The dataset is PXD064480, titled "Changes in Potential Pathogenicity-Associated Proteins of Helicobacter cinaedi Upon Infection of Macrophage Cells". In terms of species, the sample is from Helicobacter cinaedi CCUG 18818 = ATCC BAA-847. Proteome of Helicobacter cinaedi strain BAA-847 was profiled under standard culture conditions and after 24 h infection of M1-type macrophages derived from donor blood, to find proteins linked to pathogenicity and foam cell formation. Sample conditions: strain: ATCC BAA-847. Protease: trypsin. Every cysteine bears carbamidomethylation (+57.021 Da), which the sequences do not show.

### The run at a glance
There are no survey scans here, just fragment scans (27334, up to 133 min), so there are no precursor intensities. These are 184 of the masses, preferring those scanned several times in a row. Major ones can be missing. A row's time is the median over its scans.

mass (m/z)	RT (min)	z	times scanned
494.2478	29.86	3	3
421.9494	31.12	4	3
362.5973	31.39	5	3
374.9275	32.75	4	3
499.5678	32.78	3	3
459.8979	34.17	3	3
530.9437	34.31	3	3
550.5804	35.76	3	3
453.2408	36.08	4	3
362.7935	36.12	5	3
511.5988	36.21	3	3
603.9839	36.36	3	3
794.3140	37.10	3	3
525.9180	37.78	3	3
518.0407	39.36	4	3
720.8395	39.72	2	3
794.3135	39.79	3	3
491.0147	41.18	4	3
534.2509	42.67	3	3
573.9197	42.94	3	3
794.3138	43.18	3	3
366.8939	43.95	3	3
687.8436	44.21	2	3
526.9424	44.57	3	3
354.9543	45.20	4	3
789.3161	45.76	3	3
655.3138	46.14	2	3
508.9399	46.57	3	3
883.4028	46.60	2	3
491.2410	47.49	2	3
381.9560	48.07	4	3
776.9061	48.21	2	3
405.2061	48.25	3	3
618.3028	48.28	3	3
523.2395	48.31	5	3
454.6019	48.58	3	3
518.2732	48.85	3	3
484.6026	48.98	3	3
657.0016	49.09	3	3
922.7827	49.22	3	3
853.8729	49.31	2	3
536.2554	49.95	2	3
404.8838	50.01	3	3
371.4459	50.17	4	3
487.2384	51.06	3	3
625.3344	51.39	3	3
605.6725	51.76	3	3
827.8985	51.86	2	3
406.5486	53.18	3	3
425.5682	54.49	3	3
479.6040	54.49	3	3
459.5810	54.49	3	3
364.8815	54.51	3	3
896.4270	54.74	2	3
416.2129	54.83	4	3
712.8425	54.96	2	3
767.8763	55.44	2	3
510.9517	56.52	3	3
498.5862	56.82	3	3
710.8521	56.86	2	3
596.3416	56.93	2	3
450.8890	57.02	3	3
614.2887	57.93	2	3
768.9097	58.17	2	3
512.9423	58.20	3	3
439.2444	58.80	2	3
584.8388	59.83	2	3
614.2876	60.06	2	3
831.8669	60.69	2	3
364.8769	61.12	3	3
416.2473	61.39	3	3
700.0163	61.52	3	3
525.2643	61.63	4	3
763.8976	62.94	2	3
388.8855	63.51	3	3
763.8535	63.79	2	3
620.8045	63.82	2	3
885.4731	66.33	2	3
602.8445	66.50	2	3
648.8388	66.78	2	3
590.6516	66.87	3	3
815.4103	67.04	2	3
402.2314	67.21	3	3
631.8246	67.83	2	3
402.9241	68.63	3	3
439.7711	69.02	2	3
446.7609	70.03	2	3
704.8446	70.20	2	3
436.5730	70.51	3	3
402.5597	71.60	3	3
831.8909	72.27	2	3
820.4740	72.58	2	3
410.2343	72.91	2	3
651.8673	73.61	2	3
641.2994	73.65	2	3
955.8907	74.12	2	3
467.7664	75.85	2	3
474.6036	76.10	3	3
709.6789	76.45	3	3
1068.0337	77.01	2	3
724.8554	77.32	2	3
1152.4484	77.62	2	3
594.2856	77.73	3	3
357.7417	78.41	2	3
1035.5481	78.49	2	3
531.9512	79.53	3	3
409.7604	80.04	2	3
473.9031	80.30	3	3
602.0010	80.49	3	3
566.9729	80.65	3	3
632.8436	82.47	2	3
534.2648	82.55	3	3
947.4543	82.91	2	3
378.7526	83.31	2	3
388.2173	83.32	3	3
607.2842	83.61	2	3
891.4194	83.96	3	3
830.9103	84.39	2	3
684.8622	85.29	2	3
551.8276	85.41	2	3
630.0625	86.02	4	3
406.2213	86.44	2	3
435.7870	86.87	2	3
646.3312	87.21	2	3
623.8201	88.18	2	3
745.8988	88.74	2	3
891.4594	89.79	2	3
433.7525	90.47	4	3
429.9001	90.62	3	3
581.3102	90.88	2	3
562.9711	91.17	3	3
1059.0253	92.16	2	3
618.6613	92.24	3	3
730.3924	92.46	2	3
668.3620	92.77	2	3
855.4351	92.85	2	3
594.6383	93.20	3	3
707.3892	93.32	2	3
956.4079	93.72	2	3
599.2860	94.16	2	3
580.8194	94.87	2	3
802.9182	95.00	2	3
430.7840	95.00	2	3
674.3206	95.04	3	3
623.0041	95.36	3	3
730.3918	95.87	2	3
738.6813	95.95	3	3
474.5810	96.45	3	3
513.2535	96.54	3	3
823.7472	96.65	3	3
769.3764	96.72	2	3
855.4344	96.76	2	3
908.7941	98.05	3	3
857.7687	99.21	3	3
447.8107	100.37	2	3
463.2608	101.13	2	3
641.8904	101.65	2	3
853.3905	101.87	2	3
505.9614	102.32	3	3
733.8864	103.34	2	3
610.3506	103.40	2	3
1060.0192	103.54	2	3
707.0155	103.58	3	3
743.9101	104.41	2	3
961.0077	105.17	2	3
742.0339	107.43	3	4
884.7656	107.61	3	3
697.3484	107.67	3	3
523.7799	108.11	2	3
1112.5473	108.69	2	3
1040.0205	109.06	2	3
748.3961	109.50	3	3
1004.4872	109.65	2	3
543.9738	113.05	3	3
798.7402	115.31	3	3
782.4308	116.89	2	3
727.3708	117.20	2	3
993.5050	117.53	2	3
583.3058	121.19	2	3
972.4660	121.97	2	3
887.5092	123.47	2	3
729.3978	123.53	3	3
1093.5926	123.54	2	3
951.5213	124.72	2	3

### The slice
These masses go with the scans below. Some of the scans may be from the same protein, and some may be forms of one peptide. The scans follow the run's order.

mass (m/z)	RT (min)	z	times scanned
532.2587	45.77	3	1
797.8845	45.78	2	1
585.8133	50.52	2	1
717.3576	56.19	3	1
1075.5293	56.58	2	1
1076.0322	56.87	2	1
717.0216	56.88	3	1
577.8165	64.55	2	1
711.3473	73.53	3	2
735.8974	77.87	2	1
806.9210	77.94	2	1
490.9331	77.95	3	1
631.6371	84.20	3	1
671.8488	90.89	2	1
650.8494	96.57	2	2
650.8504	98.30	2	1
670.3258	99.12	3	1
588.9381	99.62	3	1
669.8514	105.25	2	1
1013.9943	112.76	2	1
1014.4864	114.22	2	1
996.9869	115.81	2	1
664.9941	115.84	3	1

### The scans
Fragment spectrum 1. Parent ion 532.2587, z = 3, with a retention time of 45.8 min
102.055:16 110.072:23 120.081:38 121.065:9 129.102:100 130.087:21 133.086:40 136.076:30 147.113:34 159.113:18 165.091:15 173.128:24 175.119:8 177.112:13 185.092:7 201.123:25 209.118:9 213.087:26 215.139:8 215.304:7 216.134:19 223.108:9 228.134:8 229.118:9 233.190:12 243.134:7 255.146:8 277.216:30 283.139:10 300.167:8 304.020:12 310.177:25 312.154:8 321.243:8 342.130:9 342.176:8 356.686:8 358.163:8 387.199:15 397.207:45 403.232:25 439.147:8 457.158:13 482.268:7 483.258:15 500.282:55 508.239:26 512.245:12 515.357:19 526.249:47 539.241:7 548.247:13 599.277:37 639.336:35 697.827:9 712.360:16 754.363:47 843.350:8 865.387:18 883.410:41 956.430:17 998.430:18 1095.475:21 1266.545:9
Peak annotations:
- imm(E), 102.055
- y1-H2O, 129.102
- y1-NH3, 130.087
- imm(Y), 136.076
- y1, 147.113
- a2, 173.128
- int(PD-CO), 185.092
- b2, 201.123
- int(PD), 213.087
- int(IE-CO), 215.139
- int(SK), 216.134
- int(DI), 229.118
- int(IE), 243.134
- int(KGN), 300.167
- y2, 310.177
- int(PDE), 342.130
- b7^2, 356.686
- int(EDI), 358.163
- int(SKGN), 387.199
- y3, 397.207
- int(PDED), 457.158
- b5-H2O, 482.268
- b5-NH3, 483.258
- b5, 500.282
- y4-H2O, 508.239
- y4, 526.249
- y9-H2O^2, 539.241
- y9^2, 548.247
- y5, 639.336
- y12^2, 697.827
- b7, 712.360
- y6, 754.363
- y7-H2O, 865.387
- y7, 883.410
- b9, 956.430
- y8, 998.430
- y9, 1095.475
- y11, 1266.545
Sequence: LSKGNPDEDIESYK (firm, 99%)

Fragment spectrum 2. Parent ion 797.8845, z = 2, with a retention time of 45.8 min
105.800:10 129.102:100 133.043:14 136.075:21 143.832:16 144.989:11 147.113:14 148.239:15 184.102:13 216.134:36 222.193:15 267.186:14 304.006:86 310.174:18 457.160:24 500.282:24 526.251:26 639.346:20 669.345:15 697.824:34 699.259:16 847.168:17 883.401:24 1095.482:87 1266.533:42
Same neutral mass as scan 1, at another charge and at about the same time. The peaks in common include that scan's b5, y1, y2, y4, y7, y9, y11 and y12^2.
Peak annotations:
- y1-H2O, 129.102
- imm(Y), 136.075
- y1, 147.113
- int(SK), 216.134
- y2, 310.174
- b5, 500.282
- y4, 526.251
- y12^2, 697.824
- y7, 883.401
- y9, 1095.482
- y11, 1266.533
Sequence: LSKGNPDEDIESYK (firm, 99%)

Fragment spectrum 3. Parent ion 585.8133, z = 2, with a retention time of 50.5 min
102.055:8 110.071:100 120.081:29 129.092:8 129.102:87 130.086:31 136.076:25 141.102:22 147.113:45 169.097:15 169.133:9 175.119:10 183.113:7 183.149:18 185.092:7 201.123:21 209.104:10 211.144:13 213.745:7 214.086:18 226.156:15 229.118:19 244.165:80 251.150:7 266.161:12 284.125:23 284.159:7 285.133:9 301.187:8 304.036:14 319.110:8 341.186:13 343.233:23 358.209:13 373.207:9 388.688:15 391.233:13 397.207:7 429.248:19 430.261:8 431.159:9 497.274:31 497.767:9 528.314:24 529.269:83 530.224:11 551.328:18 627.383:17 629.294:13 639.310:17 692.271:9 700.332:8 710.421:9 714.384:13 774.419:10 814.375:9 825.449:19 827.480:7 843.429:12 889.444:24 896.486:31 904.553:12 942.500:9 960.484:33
Peak annotations:
- y1-H2O, 129.102
- y1-NH3, 130.086
- y1, 147.113
- a2, 183.149
- b2, 211.144
- y2-H2O, 226.156
- y2, 244.165
- int(PAD), 284.125
- y3-NH3, 341.186
- y3, 358.209
- b4, 397.207
- y4, 429.248
- int(PADM(+15.99)), 431.159
- y10-CH4SO^2, 497.274
- y5, 528.314
- y10^2, 529.269
- int(PADM(+15.99)V), 530.224
- y6, 627.383
- int(PADM(+15.99)VV), 629.294
- y7-CH4SO, 710.421
- y7, 774.419
- y8-CH4SO, 825.449
- y8, 889.444
- y9-CH4SO, 896.486
- y9, 960.484
Sequence: LPADM(+15.99)VVANPK (firm, 99%)

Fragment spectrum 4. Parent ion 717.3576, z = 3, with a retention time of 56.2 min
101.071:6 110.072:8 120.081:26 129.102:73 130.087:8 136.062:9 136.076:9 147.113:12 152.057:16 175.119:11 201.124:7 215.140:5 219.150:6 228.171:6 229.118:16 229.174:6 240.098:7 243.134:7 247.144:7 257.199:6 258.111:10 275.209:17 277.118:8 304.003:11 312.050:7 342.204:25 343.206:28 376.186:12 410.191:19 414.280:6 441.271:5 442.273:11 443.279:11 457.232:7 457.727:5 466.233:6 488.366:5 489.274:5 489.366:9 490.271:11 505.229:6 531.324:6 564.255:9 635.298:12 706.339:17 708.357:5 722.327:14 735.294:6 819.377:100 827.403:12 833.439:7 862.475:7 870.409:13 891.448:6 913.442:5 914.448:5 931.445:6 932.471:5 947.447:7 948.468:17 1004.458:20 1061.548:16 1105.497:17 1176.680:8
Peak annotations:
- a1, 101.071
- imm(F), 120.081
- y1, 175.119
- y8^2, 410.191
- b10-H2O^2, 457.232
- b10-NH3^2, 457.727
- b10^2, 466.233
- y5, 564.255
- y6, 635.298
- y7, 722.327
- y8, 819.377
- b9-NH3, 827.403
- b10-H2O, 913.442
- b10-NH3, 914.448
- b10, 931.445
- y9, 947.447
- y10, 1004.458
- y11, 1105.497
Sequence: QAKPGSGAFSLTGQPSACGTAR as its M+1 isotope (good, 90%)

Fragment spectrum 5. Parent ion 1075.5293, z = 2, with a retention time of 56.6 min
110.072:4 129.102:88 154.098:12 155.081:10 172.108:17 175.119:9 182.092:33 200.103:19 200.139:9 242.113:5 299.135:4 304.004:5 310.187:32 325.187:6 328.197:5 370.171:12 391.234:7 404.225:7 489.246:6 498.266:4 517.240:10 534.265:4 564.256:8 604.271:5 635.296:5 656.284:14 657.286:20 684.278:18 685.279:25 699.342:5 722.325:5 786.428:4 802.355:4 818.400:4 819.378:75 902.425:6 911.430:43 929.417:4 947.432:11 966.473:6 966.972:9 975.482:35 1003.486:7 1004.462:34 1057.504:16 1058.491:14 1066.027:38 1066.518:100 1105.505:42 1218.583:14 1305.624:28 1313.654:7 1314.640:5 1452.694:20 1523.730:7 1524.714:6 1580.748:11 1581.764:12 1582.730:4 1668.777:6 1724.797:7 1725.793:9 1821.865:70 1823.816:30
Peak annotations:
- int(PG), 155.081
- a2, 172.108
- y1, 175.119
- b2-H2O, 182.092
- b2, 200.103
- int(AK), 200.139
- int(PGS), 242.113
- int(PGSG), 299.135
- b3-H2O, 310.187
- b3, 328.197
- int(GQPS), 370.171
- y4, 404.225
- int(PGSGAF), 517.240
- y5, 564.256
- y6, 635.296
- y7, 722.325
- y8-NH3, 802.355
- y8, 819.378
- y19-H2O^2, 902.425
- y19^2, 911.430
- y9-H2O, 929.417
- y9, 947.432
- y20-H2O^2, 966.473
- y20-NH3^2, 966.972
- y20^2, 975.482
- y10, 1004.462
- precursor-H2O^2, 1066.027
- precursor-NH3^2, 1066.518
- y11, 1105.505
- y12, 1218.583
- y13, 1305.624
- b14-NH3, 1313.654
- y14, 1452.694
- y15, 1523.730
- y16, 1580.748
- y16+i, 1581.764
- y18, 1724.797
- y18+i, 1725.793
- y19, 1821.865
Sequence: QAKPGSGAFSLTGQPSACGTAR as its M+1 isotope (firm, 99%)

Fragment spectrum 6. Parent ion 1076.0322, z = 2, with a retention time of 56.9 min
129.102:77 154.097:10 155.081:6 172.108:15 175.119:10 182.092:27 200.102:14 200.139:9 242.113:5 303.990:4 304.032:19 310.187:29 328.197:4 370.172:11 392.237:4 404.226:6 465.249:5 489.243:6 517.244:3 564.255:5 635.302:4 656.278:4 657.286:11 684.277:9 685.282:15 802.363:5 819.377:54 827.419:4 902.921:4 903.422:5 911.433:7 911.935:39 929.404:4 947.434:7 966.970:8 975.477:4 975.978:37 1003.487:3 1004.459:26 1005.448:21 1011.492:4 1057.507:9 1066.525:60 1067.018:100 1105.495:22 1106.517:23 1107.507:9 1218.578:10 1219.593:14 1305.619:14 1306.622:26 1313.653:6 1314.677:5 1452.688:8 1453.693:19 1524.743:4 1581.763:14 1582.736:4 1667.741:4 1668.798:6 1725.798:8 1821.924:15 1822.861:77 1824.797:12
Peak annotations:
- a2, 172.108
- y1, 175.119
- b2-H2O, 182.092
- b2, 200.102
- int(PGS), 242.113
- b3-H2O, 310.187
- b3, 328.197
- int(GQPS), 370.172
- y4, 404.226
- b5-NH3, 465.249
- y5, 564.255
- y8, 819.377
- y19-NH3^2, 902.921
- y19-NH3^2+i, 903.422
- y19^2, 911.433
- y19^2+i, 911.935
- y9, 947.434
- y20-NH3^2, 966.970
- y20^2, 975.477
- y20^2+i, 975.978
- y10, 1004.459
- y11, 1105.495
- y12, 1218.578
- y13, 1305.619
- y13+i, 1306.622
- b14-NH3, 1313.653
- y14, 1452.688
- y14+i, 1453.693
Sequence: QAKPGSGAFSLTGQPSACGTAR as its M+2 isotope (firm, 99%)

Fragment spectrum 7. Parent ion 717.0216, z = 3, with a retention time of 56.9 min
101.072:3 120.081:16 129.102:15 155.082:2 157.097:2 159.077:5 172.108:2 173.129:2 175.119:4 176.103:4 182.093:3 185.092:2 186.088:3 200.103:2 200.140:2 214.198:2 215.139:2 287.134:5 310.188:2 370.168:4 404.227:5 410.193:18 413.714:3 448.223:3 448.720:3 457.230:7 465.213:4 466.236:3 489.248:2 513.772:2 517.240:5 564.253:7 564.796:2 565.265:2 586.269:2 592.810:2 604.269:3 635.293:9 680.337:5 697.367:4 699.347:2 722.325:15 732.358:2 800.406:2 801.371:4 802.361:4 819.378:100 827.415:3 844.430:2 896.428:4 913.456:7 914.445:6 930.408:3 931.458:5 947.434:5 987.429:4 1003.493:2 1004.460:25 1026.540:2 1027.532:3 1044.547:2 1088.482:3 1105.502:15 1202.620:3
Peak annotations:
- a1, 101.072
- imm(F), 120.081
- int(PG), 155.082
- int(PS-CO), 157.097
- int(TG), 159.077
- a2, 172.108
- y1, 175.119
- b2-H2O, 182.093
- int(PS), 185.092
- int(GQ), 186.088
- b2, 200.103
- int(AK), 200.140
- int(LT), 215.139
- int(TGQ), 287.134
- b3-H2O, 310.188
- y4, 404.227
- y8^2, 410.193
- b9-H2O^2, 413.714
- b10-H2O^2, 457.230
- y9-H2O^2, 465.213
- b10^2, 466.236
- b11-H2O^2, 513.772
- int(PGSGAF), 517.240
- y5, 564.253
- b13-H2O^2, 592.810
- y6, 635.293
- b8-NH3, 680.337
- b8, 697.367
- y7, 722.325
- y8-H2O, 801.371
- y8, 819.378
- b9, 844.430
- b10-H2O, 913.456
- b10-NH3, 914.445
- y9-NH3, 930.408
- b10, 931.458
- y9, 947.434
- y10-NH3, 987.429
- y10, 1004.460
- b11-H2O, 1026.540
- b11, 1044.547
- y11-NH3, 1088.482
- y11, 1105.502
- b13, 1202.620
Sequence: QAKPGSGAFSLTGQPSACGTAR (firm, 99%)

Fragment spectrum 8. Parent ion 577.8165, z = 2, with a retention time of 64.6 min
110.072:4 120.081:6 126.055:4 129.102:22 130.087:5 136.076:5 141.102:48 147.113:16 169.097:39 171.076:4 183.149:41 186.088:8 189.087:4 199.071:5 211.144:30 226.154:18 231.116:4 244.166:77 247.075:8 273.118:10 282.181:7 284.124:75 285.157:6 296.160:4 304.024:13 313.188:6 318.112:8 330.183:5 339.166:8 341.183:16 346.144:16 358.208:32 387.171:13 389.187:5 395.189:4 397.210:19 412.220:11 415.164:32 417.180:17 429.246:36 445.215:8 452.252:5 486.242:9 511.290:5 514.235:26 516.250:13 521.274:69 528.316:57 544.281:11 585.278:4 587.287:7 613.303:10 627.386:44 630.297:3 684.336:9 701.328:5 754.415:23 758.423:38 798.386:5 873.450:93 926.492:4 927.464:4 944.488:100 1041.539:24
Against scan 3, this peptide measures about 15.99 Da lighter. Recurring here: that scan's b2, b4, y1, y2, y3, y4, y5 and y6. Shifted by that mass, divided by the ion's charge: scan 3's y7 to 758.423, y8 to 873.450, y9 to 944.488, y10^2 to 521.274.
Peak annotations:
- y1-H2O, 129.102
- y1-NH3, 130.087
- int(PA-CO), 141.102
- y1, 147.113
- int(PA), 169.097
- a2, 183.149
- int(AN), 186.088
- b2, 211.144
- y2-H2O, 226.154
- int(MV), 231.116
- y2, 244.166
- int(DM), 247.075
- b3, 282.181
- int(PAD), 284.124
- int(VAN), 285.157
- int(ADM), 318.112
- int(MVV), 330.183
- y3-NH3, 341.183
- int(DMV), 346.144
- y3, 358.208
- b4, 397.210
- y4-NH3, 412.220
- int(PADM), 415.164
- int(ADMV), 417.180
- y4, 429.246
- int(DMVV), 445.215
- y5-NH3, 511.290
- int(PADMV), 514.235
- y10^2, 521.274
- y5, 528.316
- int(PADMVV), 613.303
- y6, 627.386
- y7, 758.423
- y8, 873.450
- y9-NH3, 927.464
- y9, 944.488
- y10, 1041.539
Sequence: LPADMVVANPK (firm, 99%)

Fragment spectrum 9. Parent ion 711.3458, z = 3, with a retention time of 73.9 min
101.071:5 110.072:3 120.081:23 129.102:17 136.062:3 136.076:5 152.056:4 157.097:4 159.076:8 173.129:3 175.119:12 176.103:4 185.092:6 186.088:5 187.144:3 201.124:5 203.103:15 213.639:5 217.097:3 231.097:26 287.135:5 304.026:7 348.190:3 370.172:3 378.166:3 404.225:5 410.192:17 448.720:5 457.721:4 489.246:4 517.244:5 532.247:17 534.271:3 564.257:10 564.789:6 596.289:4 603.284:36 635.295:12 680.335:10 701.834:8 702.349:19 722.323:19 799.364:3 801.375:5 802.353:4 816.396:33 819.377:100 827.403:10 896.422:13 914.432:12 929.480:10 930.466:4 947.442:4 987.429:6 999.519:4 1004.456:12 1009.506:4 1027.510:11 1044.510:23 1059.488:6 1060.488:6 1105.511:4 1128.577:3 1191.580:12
Compared with scan 7, this peptide measures about 17.03 Da lighter. Recurring here: that scan's y5, y6, y7, y8, y8^2, y9, y10 and y11. Moved by the same mass, divided by the ion's charge: scan 7's b8 to 680.335, b9 to 827.403, b10 to 914.432, b10^2 to 457.721, b11 to 1027.510.
Peak annotations:
- imm(Q), 101.071
- imm(F), 120.081
- int(PS-CO), 157.097
- int(TG), 159.076
- int(SL-CO), 173.129
- y1, 175.119
- int(PS), 185.092
- int(GQ), 186.088
- int(SL), 201.124
- int(TGQ), 287.135
- int(FSL), 348.190
- int(GQPS), 370.172
- y4, 404.225
- y8^2, 410.192
- b10-H2O^2, 448.720
- b10^2, 457.721
- int(PGSGAF), 517.244
- b6-H2O, 534.271
- y5, 564.257
- b12^2, 564.789
- y6, 635.295
- b8, 680.335
- y7, 722.323
- y8-H2O, 801.375
- y8-NH3, 802.353
- y8, 819.377
- b9, 827.403
- b10-H2O, 896.422
- b10, 914.432
- y9, 947.442
- y10-NH3, 987.429
- a11, 999.519
- y10, 1004.456
- b11-H2O, 1009.506
- b11, 1027.510
- y11, 1105.511
- b12, 1128.577
Sequence: (-17.03)-QAKPGSGAFSLTGQPSACGTAR (firm, 99%)

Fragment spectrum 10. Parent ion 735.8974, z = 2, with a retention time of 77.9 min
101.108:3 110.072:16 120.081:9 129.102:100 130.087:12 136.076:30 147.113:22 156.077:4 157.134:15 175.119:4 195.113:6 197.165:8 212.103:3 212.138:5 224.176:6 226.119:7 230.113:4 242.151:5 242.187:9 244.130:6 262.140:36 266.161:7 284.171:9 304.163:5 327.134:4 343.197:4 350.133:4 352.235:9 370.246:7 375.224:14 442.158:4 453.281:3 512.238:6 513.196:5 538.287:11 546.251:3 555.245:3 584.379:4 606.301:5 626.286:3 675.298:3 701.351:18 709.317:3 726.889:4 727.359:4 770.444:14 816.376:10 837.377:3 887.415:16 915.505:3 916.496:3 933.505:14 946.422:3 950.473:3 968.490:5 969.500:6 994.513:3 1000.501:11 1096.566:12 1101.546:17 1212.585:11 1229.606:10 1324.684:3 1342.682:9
Peak annotations:
- a1, 101.108
- y1-H2O, 129.102
- y1-NH3, 130.087
- imm(Y), 136.076
- y1, 147.113
- int(QT-H2O), 212.103
- b2-H2O, 224.176
- int(QT), 230.113
- int(LQ), 242.151
- b2, 242.187
- y2-H2O, 244.130
- y2, 262.140
- int(YY), 327.134
- int(LQT), 343.197
- int(ADY), 350.133
- b3-H2O, 352.235
- b3, 370.246
- y3, 375.224
- int(DYY), 442.158
- b4-H2O, 453.281
- int(ADYY), 513.196
- y4, 538.287
- int(DYYI), 555.245
- b5, 584.379
- y10-H2O^2, 606.301
- y5, 701.351
- precursor-H2O^2, 726.889
- b7, 770.444
- y6, 816.376
- y7, 887.415
- b8, 933.505
- y8, 1000.501
- b9, 1096.566
- y9, 1101.546
- y10-NH3, 1212.585
- y10, 1229.606
- b11, 1324.684
- y11, 1342.682
Sequence: KLQTLADYYIDK (firm, 99%)

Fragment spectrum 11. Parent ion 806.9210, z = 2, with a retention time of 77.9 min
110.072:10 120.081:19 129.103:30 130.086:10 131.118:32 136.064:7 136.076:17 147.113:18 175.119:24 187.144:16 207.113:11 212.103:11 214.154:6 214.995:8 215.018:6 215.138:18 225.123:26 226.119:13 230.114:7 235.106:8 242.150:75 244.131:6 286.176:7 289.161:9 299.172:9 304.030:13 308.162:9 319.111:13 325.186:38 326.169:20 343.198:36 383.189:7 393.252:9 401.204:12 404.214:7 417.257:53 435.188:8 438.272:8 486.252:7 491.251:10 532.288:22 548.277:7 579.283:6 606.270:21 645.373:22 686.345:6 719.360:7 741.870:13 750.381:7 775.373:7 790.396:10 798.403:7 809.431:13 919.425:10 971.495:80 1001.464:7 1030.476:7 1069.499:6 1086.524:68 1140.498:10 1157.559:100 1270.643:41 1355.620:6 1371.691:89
Peak annotations:
- imm(Y), 136.076
- y1, 175.119
- int(TL-CO), 187.144
- int(QT-H2O), 212.103
- a2, 214.154
- int(TL), 215.138
- b2-NH3, 225.123
- int(QT), 230.114
- b2, 242.150
- int(DK), 244.131
- int(TLA), 286.176
- y2, 289.161
- b3-H2O, 325.186
- b3-NH3, 326.169
- b3, 343.198
- int(TLAD), 401.204
- y3, 417.257
- b4-H2O, 438.272
- y7^2, 486.252
- y4, 532.288
- y9^2, 579.283
- y5, 645.373
- y11^2, 686.345
- y12-NH3^2, 741.870
- y12^2, 750.381
- precursor-NH3^2, 798.403
- y7, 971.495
- y8-NH3, 1069.499
- y8, 1086.524
- y9, 1157.559
- y10, 1270.643
- y11, 1371.691
Sequence: LQTLADYYIDKNR (firm, 99%)

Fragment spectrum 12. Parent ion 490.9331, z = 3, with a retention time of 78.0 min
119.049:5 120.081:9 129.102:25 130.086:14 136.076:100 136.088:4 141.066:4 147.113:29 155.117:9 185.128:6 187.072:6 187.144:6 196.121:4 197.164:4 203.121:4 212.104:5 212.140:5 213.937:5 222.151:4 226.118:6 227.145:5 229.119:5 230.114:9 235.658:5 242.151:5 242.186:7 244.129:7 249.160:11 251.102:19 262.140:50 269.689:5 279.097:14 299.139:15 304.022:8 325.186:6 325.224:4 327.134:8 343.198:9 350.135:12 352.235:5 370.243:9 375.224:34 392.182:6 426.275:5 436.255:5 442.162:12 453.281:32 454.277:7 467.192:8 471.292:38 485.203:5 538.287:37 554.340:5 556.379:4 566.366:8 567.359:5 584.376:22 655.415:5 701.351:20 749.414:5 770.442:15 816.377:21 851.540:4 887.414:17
Same neutral mass as scan 10, in a different charge state and at about the same time. The peaks in common include that scan's b7, y1, y2, y3, y4, y5, y6 and y7.
Peak annotations:
- y1-H2O, 129.102
- y1-NH3, 130.086
- imm(Y), 136.076
- y1, 147.113
- int(LA), 185.128
- int(AD), 187.072
- int(QT-H2O), 212.104
- b4-H2O^2, 227.145
- int(ID), 229.119
- int(QT), 230.114
- int(LQ), 242.151
- b2, 242.186
- y2-H2O, 244.129
- int(DY-CO), 251.102
- y2, 262.140
- int(DY), 279.097
- int(YY-CO), 299.139
- int(LQT-H2O), 325.186
- int(YY), 327.134
- int(LQT), 343.198
- int(ADY), 350.135
- b3-H2O, 352.235
- b3, 370.243
- y3, 375.224
- int(YID), 392.182
- int(DYY), 442.162
- b4-H2O, 453.281
- b4, 471.292
- y4, 538.287
- a5, 556.379
- b5-H2O, 566.366
- b5, 584.376
- b6, 655.415
- y5, 701.351
- b7, 770.442
- y6, 816.377
- y7, 887.414
Sequence: KLQTLADYYIDK (firm, 99%)

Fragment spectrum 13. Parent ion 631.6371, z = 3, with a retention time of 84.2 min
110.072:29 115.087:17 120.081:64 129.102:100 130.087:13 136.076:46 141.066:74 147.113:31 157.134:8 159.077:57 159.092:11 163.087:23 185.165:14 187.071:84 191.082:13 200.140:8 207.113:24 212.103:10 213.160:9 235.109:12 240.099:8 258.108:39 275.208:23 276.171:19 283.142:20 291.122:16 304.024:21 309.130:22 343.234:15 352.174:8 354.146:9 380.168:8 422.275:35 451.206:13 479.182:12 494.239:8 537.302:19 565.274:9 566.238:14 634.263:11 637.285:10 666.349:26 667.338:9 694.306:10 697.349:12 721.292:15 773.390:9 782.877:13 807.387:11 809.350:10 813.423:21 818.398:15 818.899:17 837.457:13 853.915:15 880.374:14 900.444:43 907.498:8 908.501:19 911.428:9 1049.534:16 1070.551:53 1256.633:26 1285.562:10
Peak annotations:
- imm(H), 110.072
- imm(F), 120.081
- y1-H2O, 129.102
- y1-NH3, 130.087
- y1, 147.113
- a2, 159.077
- imm(W), 159.092
- b2, 187.071
- int(SF-CO), 207.113
- int(SF), 235.109
- b3-H2O, 240.099
- b3, 258.108
- y2, 275.208
- int(FK), 276.171
- int(GNH), 309.130
- int(AGNH), 380.168
- y3, 422.275
- y4, 537.302
- y5, 666.349
- y11^2, 697.349
- y13^2, 782.877
- y6, 813.423
- y14^2, 818.398
- y14^2+i, 818.899
- y15^2, 853.915
- b9, 880.374
- y7, 900.444
- y16^2, 911.428
- y9, 1070.551
- y10, 1256.633
Sequence: ADAAGNHWGISFEDFKK (firm, 99%)

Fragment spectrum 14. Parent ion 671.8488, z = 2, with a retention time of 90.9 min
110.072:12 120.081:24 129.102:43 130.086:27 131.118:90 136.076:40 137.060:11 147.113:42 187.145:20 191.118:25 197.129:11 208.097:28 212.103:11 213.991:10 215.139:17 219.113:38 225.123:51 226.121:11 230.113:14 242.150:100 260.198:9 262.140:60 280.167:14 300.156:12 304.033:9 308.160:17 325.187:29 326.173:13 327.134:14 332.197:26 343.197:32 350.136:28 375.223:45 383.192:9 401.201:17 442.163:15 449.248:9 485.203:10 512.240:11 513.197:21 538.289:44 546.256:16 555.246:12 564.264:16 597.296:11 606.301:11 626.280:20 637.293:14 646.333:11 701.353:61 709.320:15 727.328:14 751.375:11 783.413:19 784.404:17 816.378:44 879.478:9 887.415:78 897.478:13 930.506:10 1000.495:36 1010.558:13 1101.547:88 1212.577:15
Against scan 12, the neutral mass is about 128.09 Da lighter. Recurring here: scan 12's y1, y2, y3, y4, y5, y6 and y7. Shifted by that mass: scan 12's b3 to 242.150 (b2 here), b4 to 343.197 (b3 here).
Peak annotations:
- y1-H2O, 129.102
- y1-NH3, 130.086
- imm(Y), 136.076
- y1, 147.113
- int(TL-CO), 187.145
- int(TL-H2O), 197.129
- int(QT-H2O), 212.103
- int(TL), 215.139
- b2-NH3, 225.123
- int(QT), 230.113
- b2, 242.150
- y2, 262.140
- int(LAD), 300.156
- b3-H2O, 325.187
- b3-NH3, 326.173
- int(YY), 327.134
- b3, 343.197
- int(ADY), 350.136
- y3, 375.223
- int(TLAD), 401.201
- int(DYY), 442.163
- int(ADYY), 513.197
- y4, 538.289
- int(DYYI), 555.246
- y10-H2O^2, 606.301
- y5, 701.353
- y6, 816.378
- y7, 887.415
- y8, 1000.495
- y9, 1101.547
- y10-NH3, 1212.577
Sequence: LQTLADYYIDK (firm, 99%)

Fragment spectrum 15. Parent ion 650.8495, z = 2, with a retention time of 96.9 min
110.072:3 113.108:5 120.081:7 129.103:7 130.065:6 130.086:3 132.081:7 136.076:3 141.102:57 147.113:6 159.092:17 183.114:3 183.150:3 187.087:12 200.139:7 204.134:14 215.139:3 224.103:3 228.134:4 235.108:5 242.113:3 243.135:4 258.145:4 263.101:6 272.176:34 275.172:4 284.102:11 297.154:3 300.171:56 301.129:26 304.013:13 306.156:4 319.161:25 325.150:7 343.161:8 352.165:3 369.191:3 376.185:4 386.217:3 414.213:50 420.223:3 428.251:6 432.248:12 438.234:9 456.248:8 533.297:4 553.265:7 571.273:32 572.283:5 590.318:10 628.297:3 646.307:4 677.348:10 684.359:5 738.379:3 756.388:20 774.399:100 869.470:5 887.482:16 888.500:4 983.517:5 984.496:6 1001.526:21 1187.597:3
Peak annotations:
- y1-H2O, 129.103
- y1-NH3, 130.086
- y1, 147.113
- imm(W), 159.092
- int(NL-CO), 200.139
- y2, 204.134
- int(TL), 215.139
- int(PSG-H2O), 224.103
- int(NL), 228.134
- int(PSG), 242.113
- a2, 272.176
- b2, 300.171
- int(WN), 301.129
- y3, 319.161
- int(PSGT), 343.161
- a3, 386.217
- b3, 414.213
- y4, 432.248
- int(PSGTL), 456.248
- y5, 533.297
- int(PSGTLN(+0.98)), 571.273
- y6, 590.318
- y7, 677.348
- y8-H2O, 756.388
- y8, 774.399
- y9-H2O, 869.470
- y9, 887.482
- y10-H2O, 983.517
- y10-NH3, 984.496
- y10, 1001.526
- y11, 1187.597
Sequence: IWNLPSGTLN(+0.98)GK (firm, 99%)

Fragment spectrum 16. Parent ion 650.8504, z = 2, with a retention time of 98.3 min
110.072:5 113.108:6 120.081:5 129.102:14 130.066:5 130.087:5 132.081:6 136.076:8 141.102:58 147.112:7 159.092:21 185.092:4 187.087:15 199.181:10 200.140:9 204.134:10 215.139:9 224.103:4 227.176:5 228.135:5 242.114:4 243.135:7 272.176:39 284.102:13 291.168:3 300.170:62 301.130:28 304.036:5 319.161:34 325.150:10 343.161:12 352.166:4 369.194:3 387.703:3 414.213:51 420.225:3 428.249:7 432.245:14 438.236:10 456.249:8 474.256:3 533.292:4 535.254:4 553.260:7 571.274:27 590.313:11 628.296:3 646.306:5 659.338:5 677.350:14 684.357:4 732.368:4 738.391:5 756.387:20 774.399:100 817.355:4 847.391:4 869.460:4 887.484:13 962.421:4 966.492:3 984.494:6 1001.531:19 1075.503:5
The same precursor as scan 15. Recurring here: scan 15's y3, y4, y5, y6, y7, y8, y9 and y10.
Peak annotations:
- y1-H2O, 129.102
- y1-NH3, 130.087
- y1, 147.112
- imm(W), 159.092
- int(PS), 185.092
- int(NL-CO), 200.140
- y2, 204.134
- int(TL), 215.139
- int(PSG-H2O), 224.103
- int(NL), 228.135
- int(PSG), 242.114
- a2, 272.176
- b2, 300.170
- int(WN), 301.130
- y3, 319.161
- int(PSGT), 343.161
- y8^2, 387.703
- b3, 414.213
- y4, 432.245
- int(PSGTL), 456.249
- y5, 533.292
- int(PSGTLN(+0.98)), 571.274
- y6, 590.313
- y7-H2O, 659.338
- y7, 677.350
- y8-H2O, 756.387
- y8, 774.399
- y9, 887.484
- y10-NH3, 984.494
- y10, 1001.531
Sequence: IWNLPSGTLN(+0.98)GK (firm, 99%)

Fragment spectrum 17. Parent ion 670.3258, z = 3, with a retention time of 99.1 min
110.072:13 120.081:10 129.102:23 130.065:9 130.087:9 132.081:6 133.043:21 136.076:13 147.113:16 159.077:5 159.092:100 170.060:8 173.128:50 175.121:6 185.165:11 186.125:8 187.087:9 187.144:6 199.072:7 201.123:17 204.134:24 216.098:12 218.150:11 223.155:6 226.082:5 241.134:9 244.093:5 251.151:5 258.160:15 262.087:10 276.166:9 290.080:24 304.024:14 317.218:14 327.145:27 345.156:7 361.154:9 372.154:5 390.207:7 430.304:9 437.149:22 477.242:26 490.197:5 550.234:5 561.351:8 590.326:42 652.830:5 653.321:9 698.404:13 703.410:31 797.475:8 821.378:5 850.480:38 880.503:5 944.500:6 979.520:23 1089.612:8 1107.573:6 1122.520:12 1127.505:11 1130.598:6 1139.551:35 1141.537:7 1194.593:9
Peak annotations:
- imm(H), 110.072
- y1-H2O, 129.102
- y1-NH3, 130.087
- imm(Y), 136.076
- y1, 147.113
- b2, 159.077
- imm(W), 159.092
- y2-H2O, 186.125
- y2, 204.134
- y3, 317.218
- b3-H2O, 327.145
- b3, 345.156
- int(NEQ), 372.154
- y4, 430.304
- y5, 561.351
- y11-H2O^2, 652.830
- y11-NH3^2, 653.321
- y6, 698.404
- y7, 797.475
- y8, 944.500
- y9, 1107.573
- y10-CH4SO, 1130.598
- y10, 1194.593
Sequence: GTWVNEQSYM(+15.99)VHMLLGK (firm, 99%)
Further peaks fit a co-eluting peptide: SICEFILSNTR (2+), giving y1 175.121, b2 201.123, y2 276.166, b3 361.154, y3 390.207, y4 477.242, b4 490.197, y5 590.326, y6 703.410, y7 850.480, y8 979.520, y9 1139.551

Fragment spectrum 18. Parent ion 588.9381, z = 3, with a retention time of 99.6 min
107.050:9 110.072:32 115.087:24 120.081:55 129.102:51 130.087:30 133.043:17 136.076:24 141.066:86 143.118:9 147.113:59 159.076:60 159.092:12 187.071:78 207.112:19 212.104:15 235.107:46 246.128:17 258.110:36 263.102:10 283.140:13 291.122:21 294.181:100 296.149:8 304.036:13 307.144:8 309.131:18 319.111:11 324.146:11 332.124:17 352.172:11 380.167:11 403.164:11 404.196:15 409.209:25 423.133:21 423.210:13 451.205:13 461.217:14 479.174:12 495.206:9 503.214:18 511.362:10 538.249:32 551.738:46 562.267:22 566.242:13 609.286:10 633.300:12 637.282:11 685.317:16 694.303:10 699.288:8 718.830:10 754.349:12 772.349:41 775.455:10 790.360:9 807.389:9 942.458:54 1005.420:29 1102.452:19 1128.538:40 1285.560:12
Against scan 13, the neutral mass is about 128.10 Da lighter. Recurring here: that scan's b2, b3 and y1. Moved by the same mass: scan 13's y3 to 294.181 (y2 here), y4 to 409.209 (y3 here), y5 to 538.249 (y4 here), y6 to 685.317 (y5 here), y7 to 772.349 (y6 here).
Peak annotations:
- imm(H), 110.072
- imm(F), 120.081
- y1-H2O, 129.102
- y1-NH3, 130.087
- y1, 147.113
- a2, 159.076
- imm(W), 159.092
- b2, 187.071
- int(SF-CO), 207.112
- int(SF), 235.107
- b3, 258.110
- int(DF), 263.102
- y2, 294.181
- int(HW-CO), 296.149
- int(GNH), 309.131
- int(HW), 324.146
- int(AGNH), 380.167
- y3, 409.209
- int(SFED), 479.174
- int(GNHW), 495.206
- y4, 538.249
- y10^2, 633.300
- y5, 685.317
- y12^2, 718.830
- y13^2, 754.349
- y6, 772.349
- y8, 942.458
- y9, 1128.538
Sequence: ADAAGNHWGISFEDFK (firm, 99%)

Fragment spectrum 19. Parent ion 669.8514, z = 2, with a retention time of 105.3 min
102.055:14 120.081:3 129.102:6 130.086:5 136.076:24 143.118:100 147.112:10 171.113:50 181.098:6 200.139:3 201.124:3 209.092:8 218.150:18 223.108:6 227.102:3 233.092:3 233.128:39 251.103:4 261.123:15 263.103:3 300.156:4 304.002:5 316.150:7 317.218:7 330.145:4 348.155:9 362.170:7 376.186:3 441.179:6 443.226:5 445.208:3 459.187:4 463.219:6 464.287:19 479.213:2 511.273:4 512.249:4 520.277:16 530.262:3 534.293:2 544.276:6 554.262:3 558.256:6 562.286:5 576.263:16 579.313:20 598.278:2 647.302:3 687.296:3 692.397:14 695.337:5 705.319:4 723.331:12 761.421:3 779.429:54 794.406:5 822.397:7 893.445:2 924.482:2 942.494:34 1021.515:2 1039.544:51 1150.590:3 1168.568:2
Peak annotations:
- imm(E), 102.055
- imm(F), 120.081
- y1-H2O, 129.102
- y1-NH3, 130.086
- imm(Y), 136.076
- a2, 143.118
- y1, 147.112
- b2, 171.113
- y2-H2O, 200.139
- y2-NH3, 201.124
- int(EP-H2O), 209.092
- y2, 218.150
- int(YS-CO), 223.108
- int(EP), 227.102
- int(YS-H2O), 233.092
- int(PY-CO), 233.128
- int(YS), 251.103
- int(PY), 261.123
- int(DF), 263.103
- b3, 300.156
- int(SLD), 316.150
- y3, 317.218
- int(PYS-H2O), 330.145
- int(PYS), 348.155
- int(DFV), 362.170
- int(LDF), 376.186
- int(SLDF), 463.219
- y4, 464.287
- int(YSLD), 479.213
- y9-H2O^2, 511.273
- y9^2, 520.277
- y5-NH3, 562.286
- int(PYSLD), 576.263
- y5, 579.313
- b6, 647.302
- y6, 692.397
- int(PYSLDF), 723.331
- y7-H2O, 761.421
- y7, 779.429
- y8-H2O, 924.482
- y8, 942.494
- y9, 1039.544
Sequence: GLEPYSLDFVAK (firm, 99%)

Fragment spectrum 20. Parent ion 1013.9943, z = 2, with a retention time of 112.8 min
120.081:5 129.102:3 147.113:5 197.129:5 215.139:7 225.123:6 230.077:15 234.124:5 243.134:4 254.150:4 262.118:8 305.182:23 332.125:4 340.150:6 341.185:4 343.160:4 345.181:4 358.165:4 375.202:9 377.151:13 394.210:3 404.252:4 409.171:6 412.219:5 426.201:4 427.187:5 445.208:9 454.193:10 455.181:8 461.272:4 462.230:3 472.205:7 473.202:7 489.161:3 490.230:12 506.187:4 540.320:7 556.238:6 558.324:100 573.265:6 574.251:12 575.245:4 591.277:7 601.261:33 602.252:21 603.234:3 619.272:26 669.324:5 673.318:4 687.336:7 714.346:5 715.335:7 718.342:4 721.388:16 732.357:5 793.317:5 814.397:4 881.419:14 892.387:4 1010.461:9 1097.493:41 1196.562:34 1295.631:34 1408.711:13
Peak annotations:
- imm(F), 120.081
- y1-H2O, 129.102
- y1, 147.113
- a2, 215.139
- b2-H2O, 225.123
- int(DN), 230.077
- int(NF-CO), 234.124
- b2, 243.134
- int(PGV), 254.150
- int(NF), 262.118
- y3, 305.182
- b3-H2O, 340.150
- int(PGVS), 341.185
- int(LDN), 343.160
- b3, 358.165
- int(NFI), 375.202
- y4, 404.252
- int(PGVSA), 412.219
- b4-H2O, 454.193
- b4-NH3, 455.181
- y5, 461.272
- b4, 472.205
- int(LDNF), 490.230
- y6, 558.324
- a5, 591.277
- b5-H2O, 601.261
- b5-NH3, 602.252
- b5, 619.272
- b6-H2O, 714.346
- b6-NH3, 715.335
- y7, 721.388
- b6, 732.357
- b7-NH3, 814.397
- y8, 881.419
- y9, 1010.461
- y10, 1097.493
- y11, 1196.562
- y12, 1295.631
- y13, 1408.711
Sequence: ELDNFIVVSECYPGVSAK (firm, 99%)

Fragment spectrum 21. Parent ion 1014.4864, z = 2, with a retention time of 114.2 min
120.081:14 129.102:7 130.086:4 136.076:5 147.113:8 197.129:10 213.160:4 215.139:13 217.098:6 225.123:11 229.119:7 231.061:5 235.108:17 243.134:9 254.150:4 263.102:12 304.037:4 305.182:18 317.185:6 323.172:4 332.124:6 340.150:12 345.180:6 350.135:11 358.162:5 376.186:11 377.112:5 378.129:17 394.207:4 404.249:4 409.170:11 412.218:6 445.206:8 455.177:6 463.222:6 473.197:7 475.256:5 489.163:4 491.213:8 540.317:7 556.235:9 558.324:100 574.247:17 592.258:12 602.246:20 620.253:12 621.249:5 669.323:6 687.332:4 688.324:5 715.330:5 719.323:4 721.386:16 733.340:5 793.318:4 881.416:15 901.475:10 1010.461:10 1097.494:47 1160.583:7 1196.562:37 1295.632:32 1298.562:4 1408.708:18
Relative to scan 20, the neutral mass is about 0.98 Da heavier. The peaks in common include scan 20's y6, y7, y8, y9, y10, y11, y12 and y13. Shifted by that mass: scan 20's b5 to 620.253, b6 to 733.340.
Peak annotations:
- imm(F), 120.081
- y1-H2O, 129.102
- y1-NH3, 130.086
- imm(Y), 136.076
- y1, 147.113
- int(IV), 213.160
- a2, 215.139
- b2-H2O, 225.123
- int(LD), 229.119
- int(DN(+0.98)), 231.061
- int(N(+0.98)F-CO), 235.108
- b2, 243.134
- int(PGV), 254.150
- int(N(+0.98)F), 263.102
- y3, 305.182
- b3-H2O, 340.150
- b3, 358.162
- int(N(+0.98)FI), 376.186
- int(SEC), 377.112
- int(DN(+0.98)F), 378.129
- y4, 404.249
- int(PGVSA), 412.218
- b4-H2O, 455.177
- int(N(+0.98)FIV), 475.256
- int(LDN(+0.98)F), 491.213
- y6-H2O, 540.317
- y6, 558.324
- a5, 592.258
- b5-H2O, 602.246
- b5, 620.253
- b6-H2O, 715.330
- y7, 721.386
- b6, 733.340
- y8, 881.416
- y9, 1010.461
- y10, 1097.494
- y11, 1196.562
- y12, 1295.632
- y13, 1408.708
Sequence: ELDN(+0.98)FIVVSECYPGVSAK (good, 90%)

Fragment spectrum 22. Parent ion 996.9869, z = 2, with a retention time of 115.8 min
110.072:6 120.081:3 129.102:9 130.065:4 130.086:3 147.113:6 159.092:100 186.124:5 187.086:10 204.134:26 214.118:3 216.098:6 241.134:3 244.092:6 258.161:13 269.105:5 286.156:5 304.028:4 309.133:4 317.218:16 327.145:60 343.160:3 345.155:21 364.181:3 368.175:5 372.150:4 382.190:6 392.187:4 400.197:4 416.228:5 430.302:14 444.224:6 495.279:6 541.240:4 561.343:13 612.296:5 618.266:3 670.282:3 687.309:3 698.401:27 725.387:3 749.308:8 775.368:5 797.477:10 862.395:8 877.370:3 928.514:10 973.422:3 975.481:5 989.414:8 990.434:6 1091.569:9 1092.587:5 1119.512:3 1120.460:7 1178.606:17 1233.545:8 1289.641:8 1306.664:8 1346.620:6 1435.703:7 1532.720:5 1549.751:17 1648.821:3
Compared with scan 17, this peptide measures about 16.00 Da lighter. Shared peaks include scan 17's b3, y1, y2, y3, y4, y5, y6 and y7. Moved by the same mass: scan 17's y8 to 928.514, y9 to 1091.569, y10 to 1178.606.
Peak annotations:
- imm(H), 110.072
- y1-H2O, 129.102
- y1-NH3, 130.086
- y1, 147.113
- imm(W), 159.092
- y2-H2O, 186.124
- y2, 204.134
- int(VN), 214.118
- int(QS), 216.098
- int(NE), 244.092
- int(WV-CO), 258.161
- int(HM), 269.105
- int(WV), 286.156
- y3, 317.218
- b3-H2O, 327.145
- int(VNE), 343.160
- b3, 345.155
- int(MVH), 368.175
- int(NEQ), 372.150
- int(HML), 382.190
- int(WVN), 400.197
- a4, 416.228
- y4, 430.302
- b4, 444.224
- b5-NH3, 541.240
- y5, 561.343
- b6-NH3, 670.282
- b6, 687.309
- y6, 698.401
- y7, 797.477
- y8, 928.514
- y9, 1091.569
- y10, 1178.606
- y11-NH3, 1289.641
- y11, 1306.664
- y12, 1435.703
- y13-NH3, 1532.720
- y13, 1549.751
- y14, 1648.821
Sequence: GTWVNEQSYMVHMLLGK (firm, 99%)

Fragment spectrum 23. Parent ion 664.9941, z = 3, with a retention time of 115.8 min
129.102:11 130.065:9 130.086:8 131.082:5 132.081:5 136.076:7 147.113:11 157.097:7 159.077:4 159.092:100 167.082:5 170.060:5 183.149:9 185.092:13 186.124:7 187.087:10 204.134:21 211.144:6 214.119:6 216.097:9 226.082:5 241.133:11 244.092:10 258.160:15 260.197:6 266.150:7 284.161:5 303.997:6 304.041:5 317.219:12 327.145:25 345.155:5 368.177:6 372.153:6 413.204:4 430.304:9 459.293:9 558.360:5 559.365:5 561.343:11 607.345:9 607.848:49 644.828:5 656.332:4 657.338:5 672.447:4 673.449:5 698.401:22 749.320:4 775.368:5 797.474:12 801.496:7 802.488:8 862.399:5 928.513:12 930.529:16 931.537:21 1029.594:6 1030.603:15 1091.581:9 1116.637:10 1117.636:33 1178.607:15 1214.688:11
The same neutral mass as scan 22, at another charge and at about the same time. The peaks in common include that scan's y3, y4, y5, y6, y7, y8, y9 and y10.
Peak annotations:
- y1-H2O, 129.102
- y1-NH3, 130.086
- a2, 131.082
- imm(Y), 136.076
- y1, 147.113
- b2, 159.077
- imm(W), 159.092
- y2-H2O, 186.124
- y2, 204.134
- int(VN), 214.119
- int(QS), 216.097
- int(NE-H2O), 226.082
- int(NE), 244.092
- y3, 317.219
- b3-H2O, 327.145
- b3, 345.155
- int(MVH), 368.177
- int(NEQ), 372.153
- y4, 430.304
- y5, 561.343
- y11-H2O^2, 644.828
- y6, 698.401
- y13^2, 775.368
- y7, 797.474
- y8, 928.513
- y9, 1091.581
- y10, 1178.607
Sequence: GTWVNEQSYMVHMLLGK (firm, 99%)

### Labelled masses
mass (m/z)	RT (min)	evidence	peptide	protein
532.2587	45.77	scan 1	LSKGNPDEDIESYK	napA
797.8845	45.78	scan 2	LSKGNPDEDIESYK	napA
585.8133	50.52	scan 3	LPADM(+15.99)VVANPK	napA
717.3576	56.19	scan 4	QAKPGSGAFSLTGQPSACGTAR as its M+1 isotope	napA
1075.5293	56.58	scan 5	QAKPGSGAFSLTGQPSACGTAR as its M+1 isotope	napA
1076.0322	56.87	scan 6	QAKPGSGAFSLTGQPSACGTAR as its M+2 isotope	napA
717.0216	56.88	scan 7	QAKPGSGAFSLTGQPSACGTAR	napA
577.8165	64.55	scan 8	LPADMVVANPK	napA
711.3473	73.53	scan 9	(-17.03)-QAKPGSGAFSLTGQPSACGTAR	napA
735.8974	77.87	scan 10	KLQTLADYYIDK	napA
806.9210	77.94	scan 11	LQTLADYYIDKNR	napA
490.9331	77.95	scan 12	KLQTLADYYIDK	napA
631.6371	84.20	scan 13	ADAAGNHWGISFEDFKK	napA
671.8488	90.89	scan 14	LQTLADYYIDK	napA
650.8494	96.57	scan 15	IWNLPSGTLN(+0.98)GK	napA
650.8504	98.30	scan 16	IWNLPSGTLN(+0.98)GK	napA
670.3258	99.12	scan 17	GTWVNEQSYM(+15.99)VHMLLGK	napA
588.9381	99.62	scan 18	ADAAGNHWGISFEDFK	napA
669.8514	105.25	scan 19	GLEPYSLDFVAK	napA
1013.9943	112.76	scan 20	ELDNFIVVSECYPGVSAK	napA
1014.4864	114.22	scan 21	ELDN(+0.98)FIVVSECYPGVSAK	napA
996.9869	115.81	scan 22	GTWVNEQSYMVHMLLGK	napA
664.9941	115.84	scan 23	GTWVNEQSYMVHMLLGK	napA

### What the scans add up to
- Scans 1, 2, 3, 4, 5, 6, 7, 8, 9, 10, 11, 12, 13, 14, 15, 16, 17, 18, 19, 20, 21, 22 and 23: 12 peptides of Nitrate reductase (napA, A0AAI8QH72). These scans cover residues 368-410, 412-425, 441-479, 488-498, 506-517 and 560-577 of its 937 residues.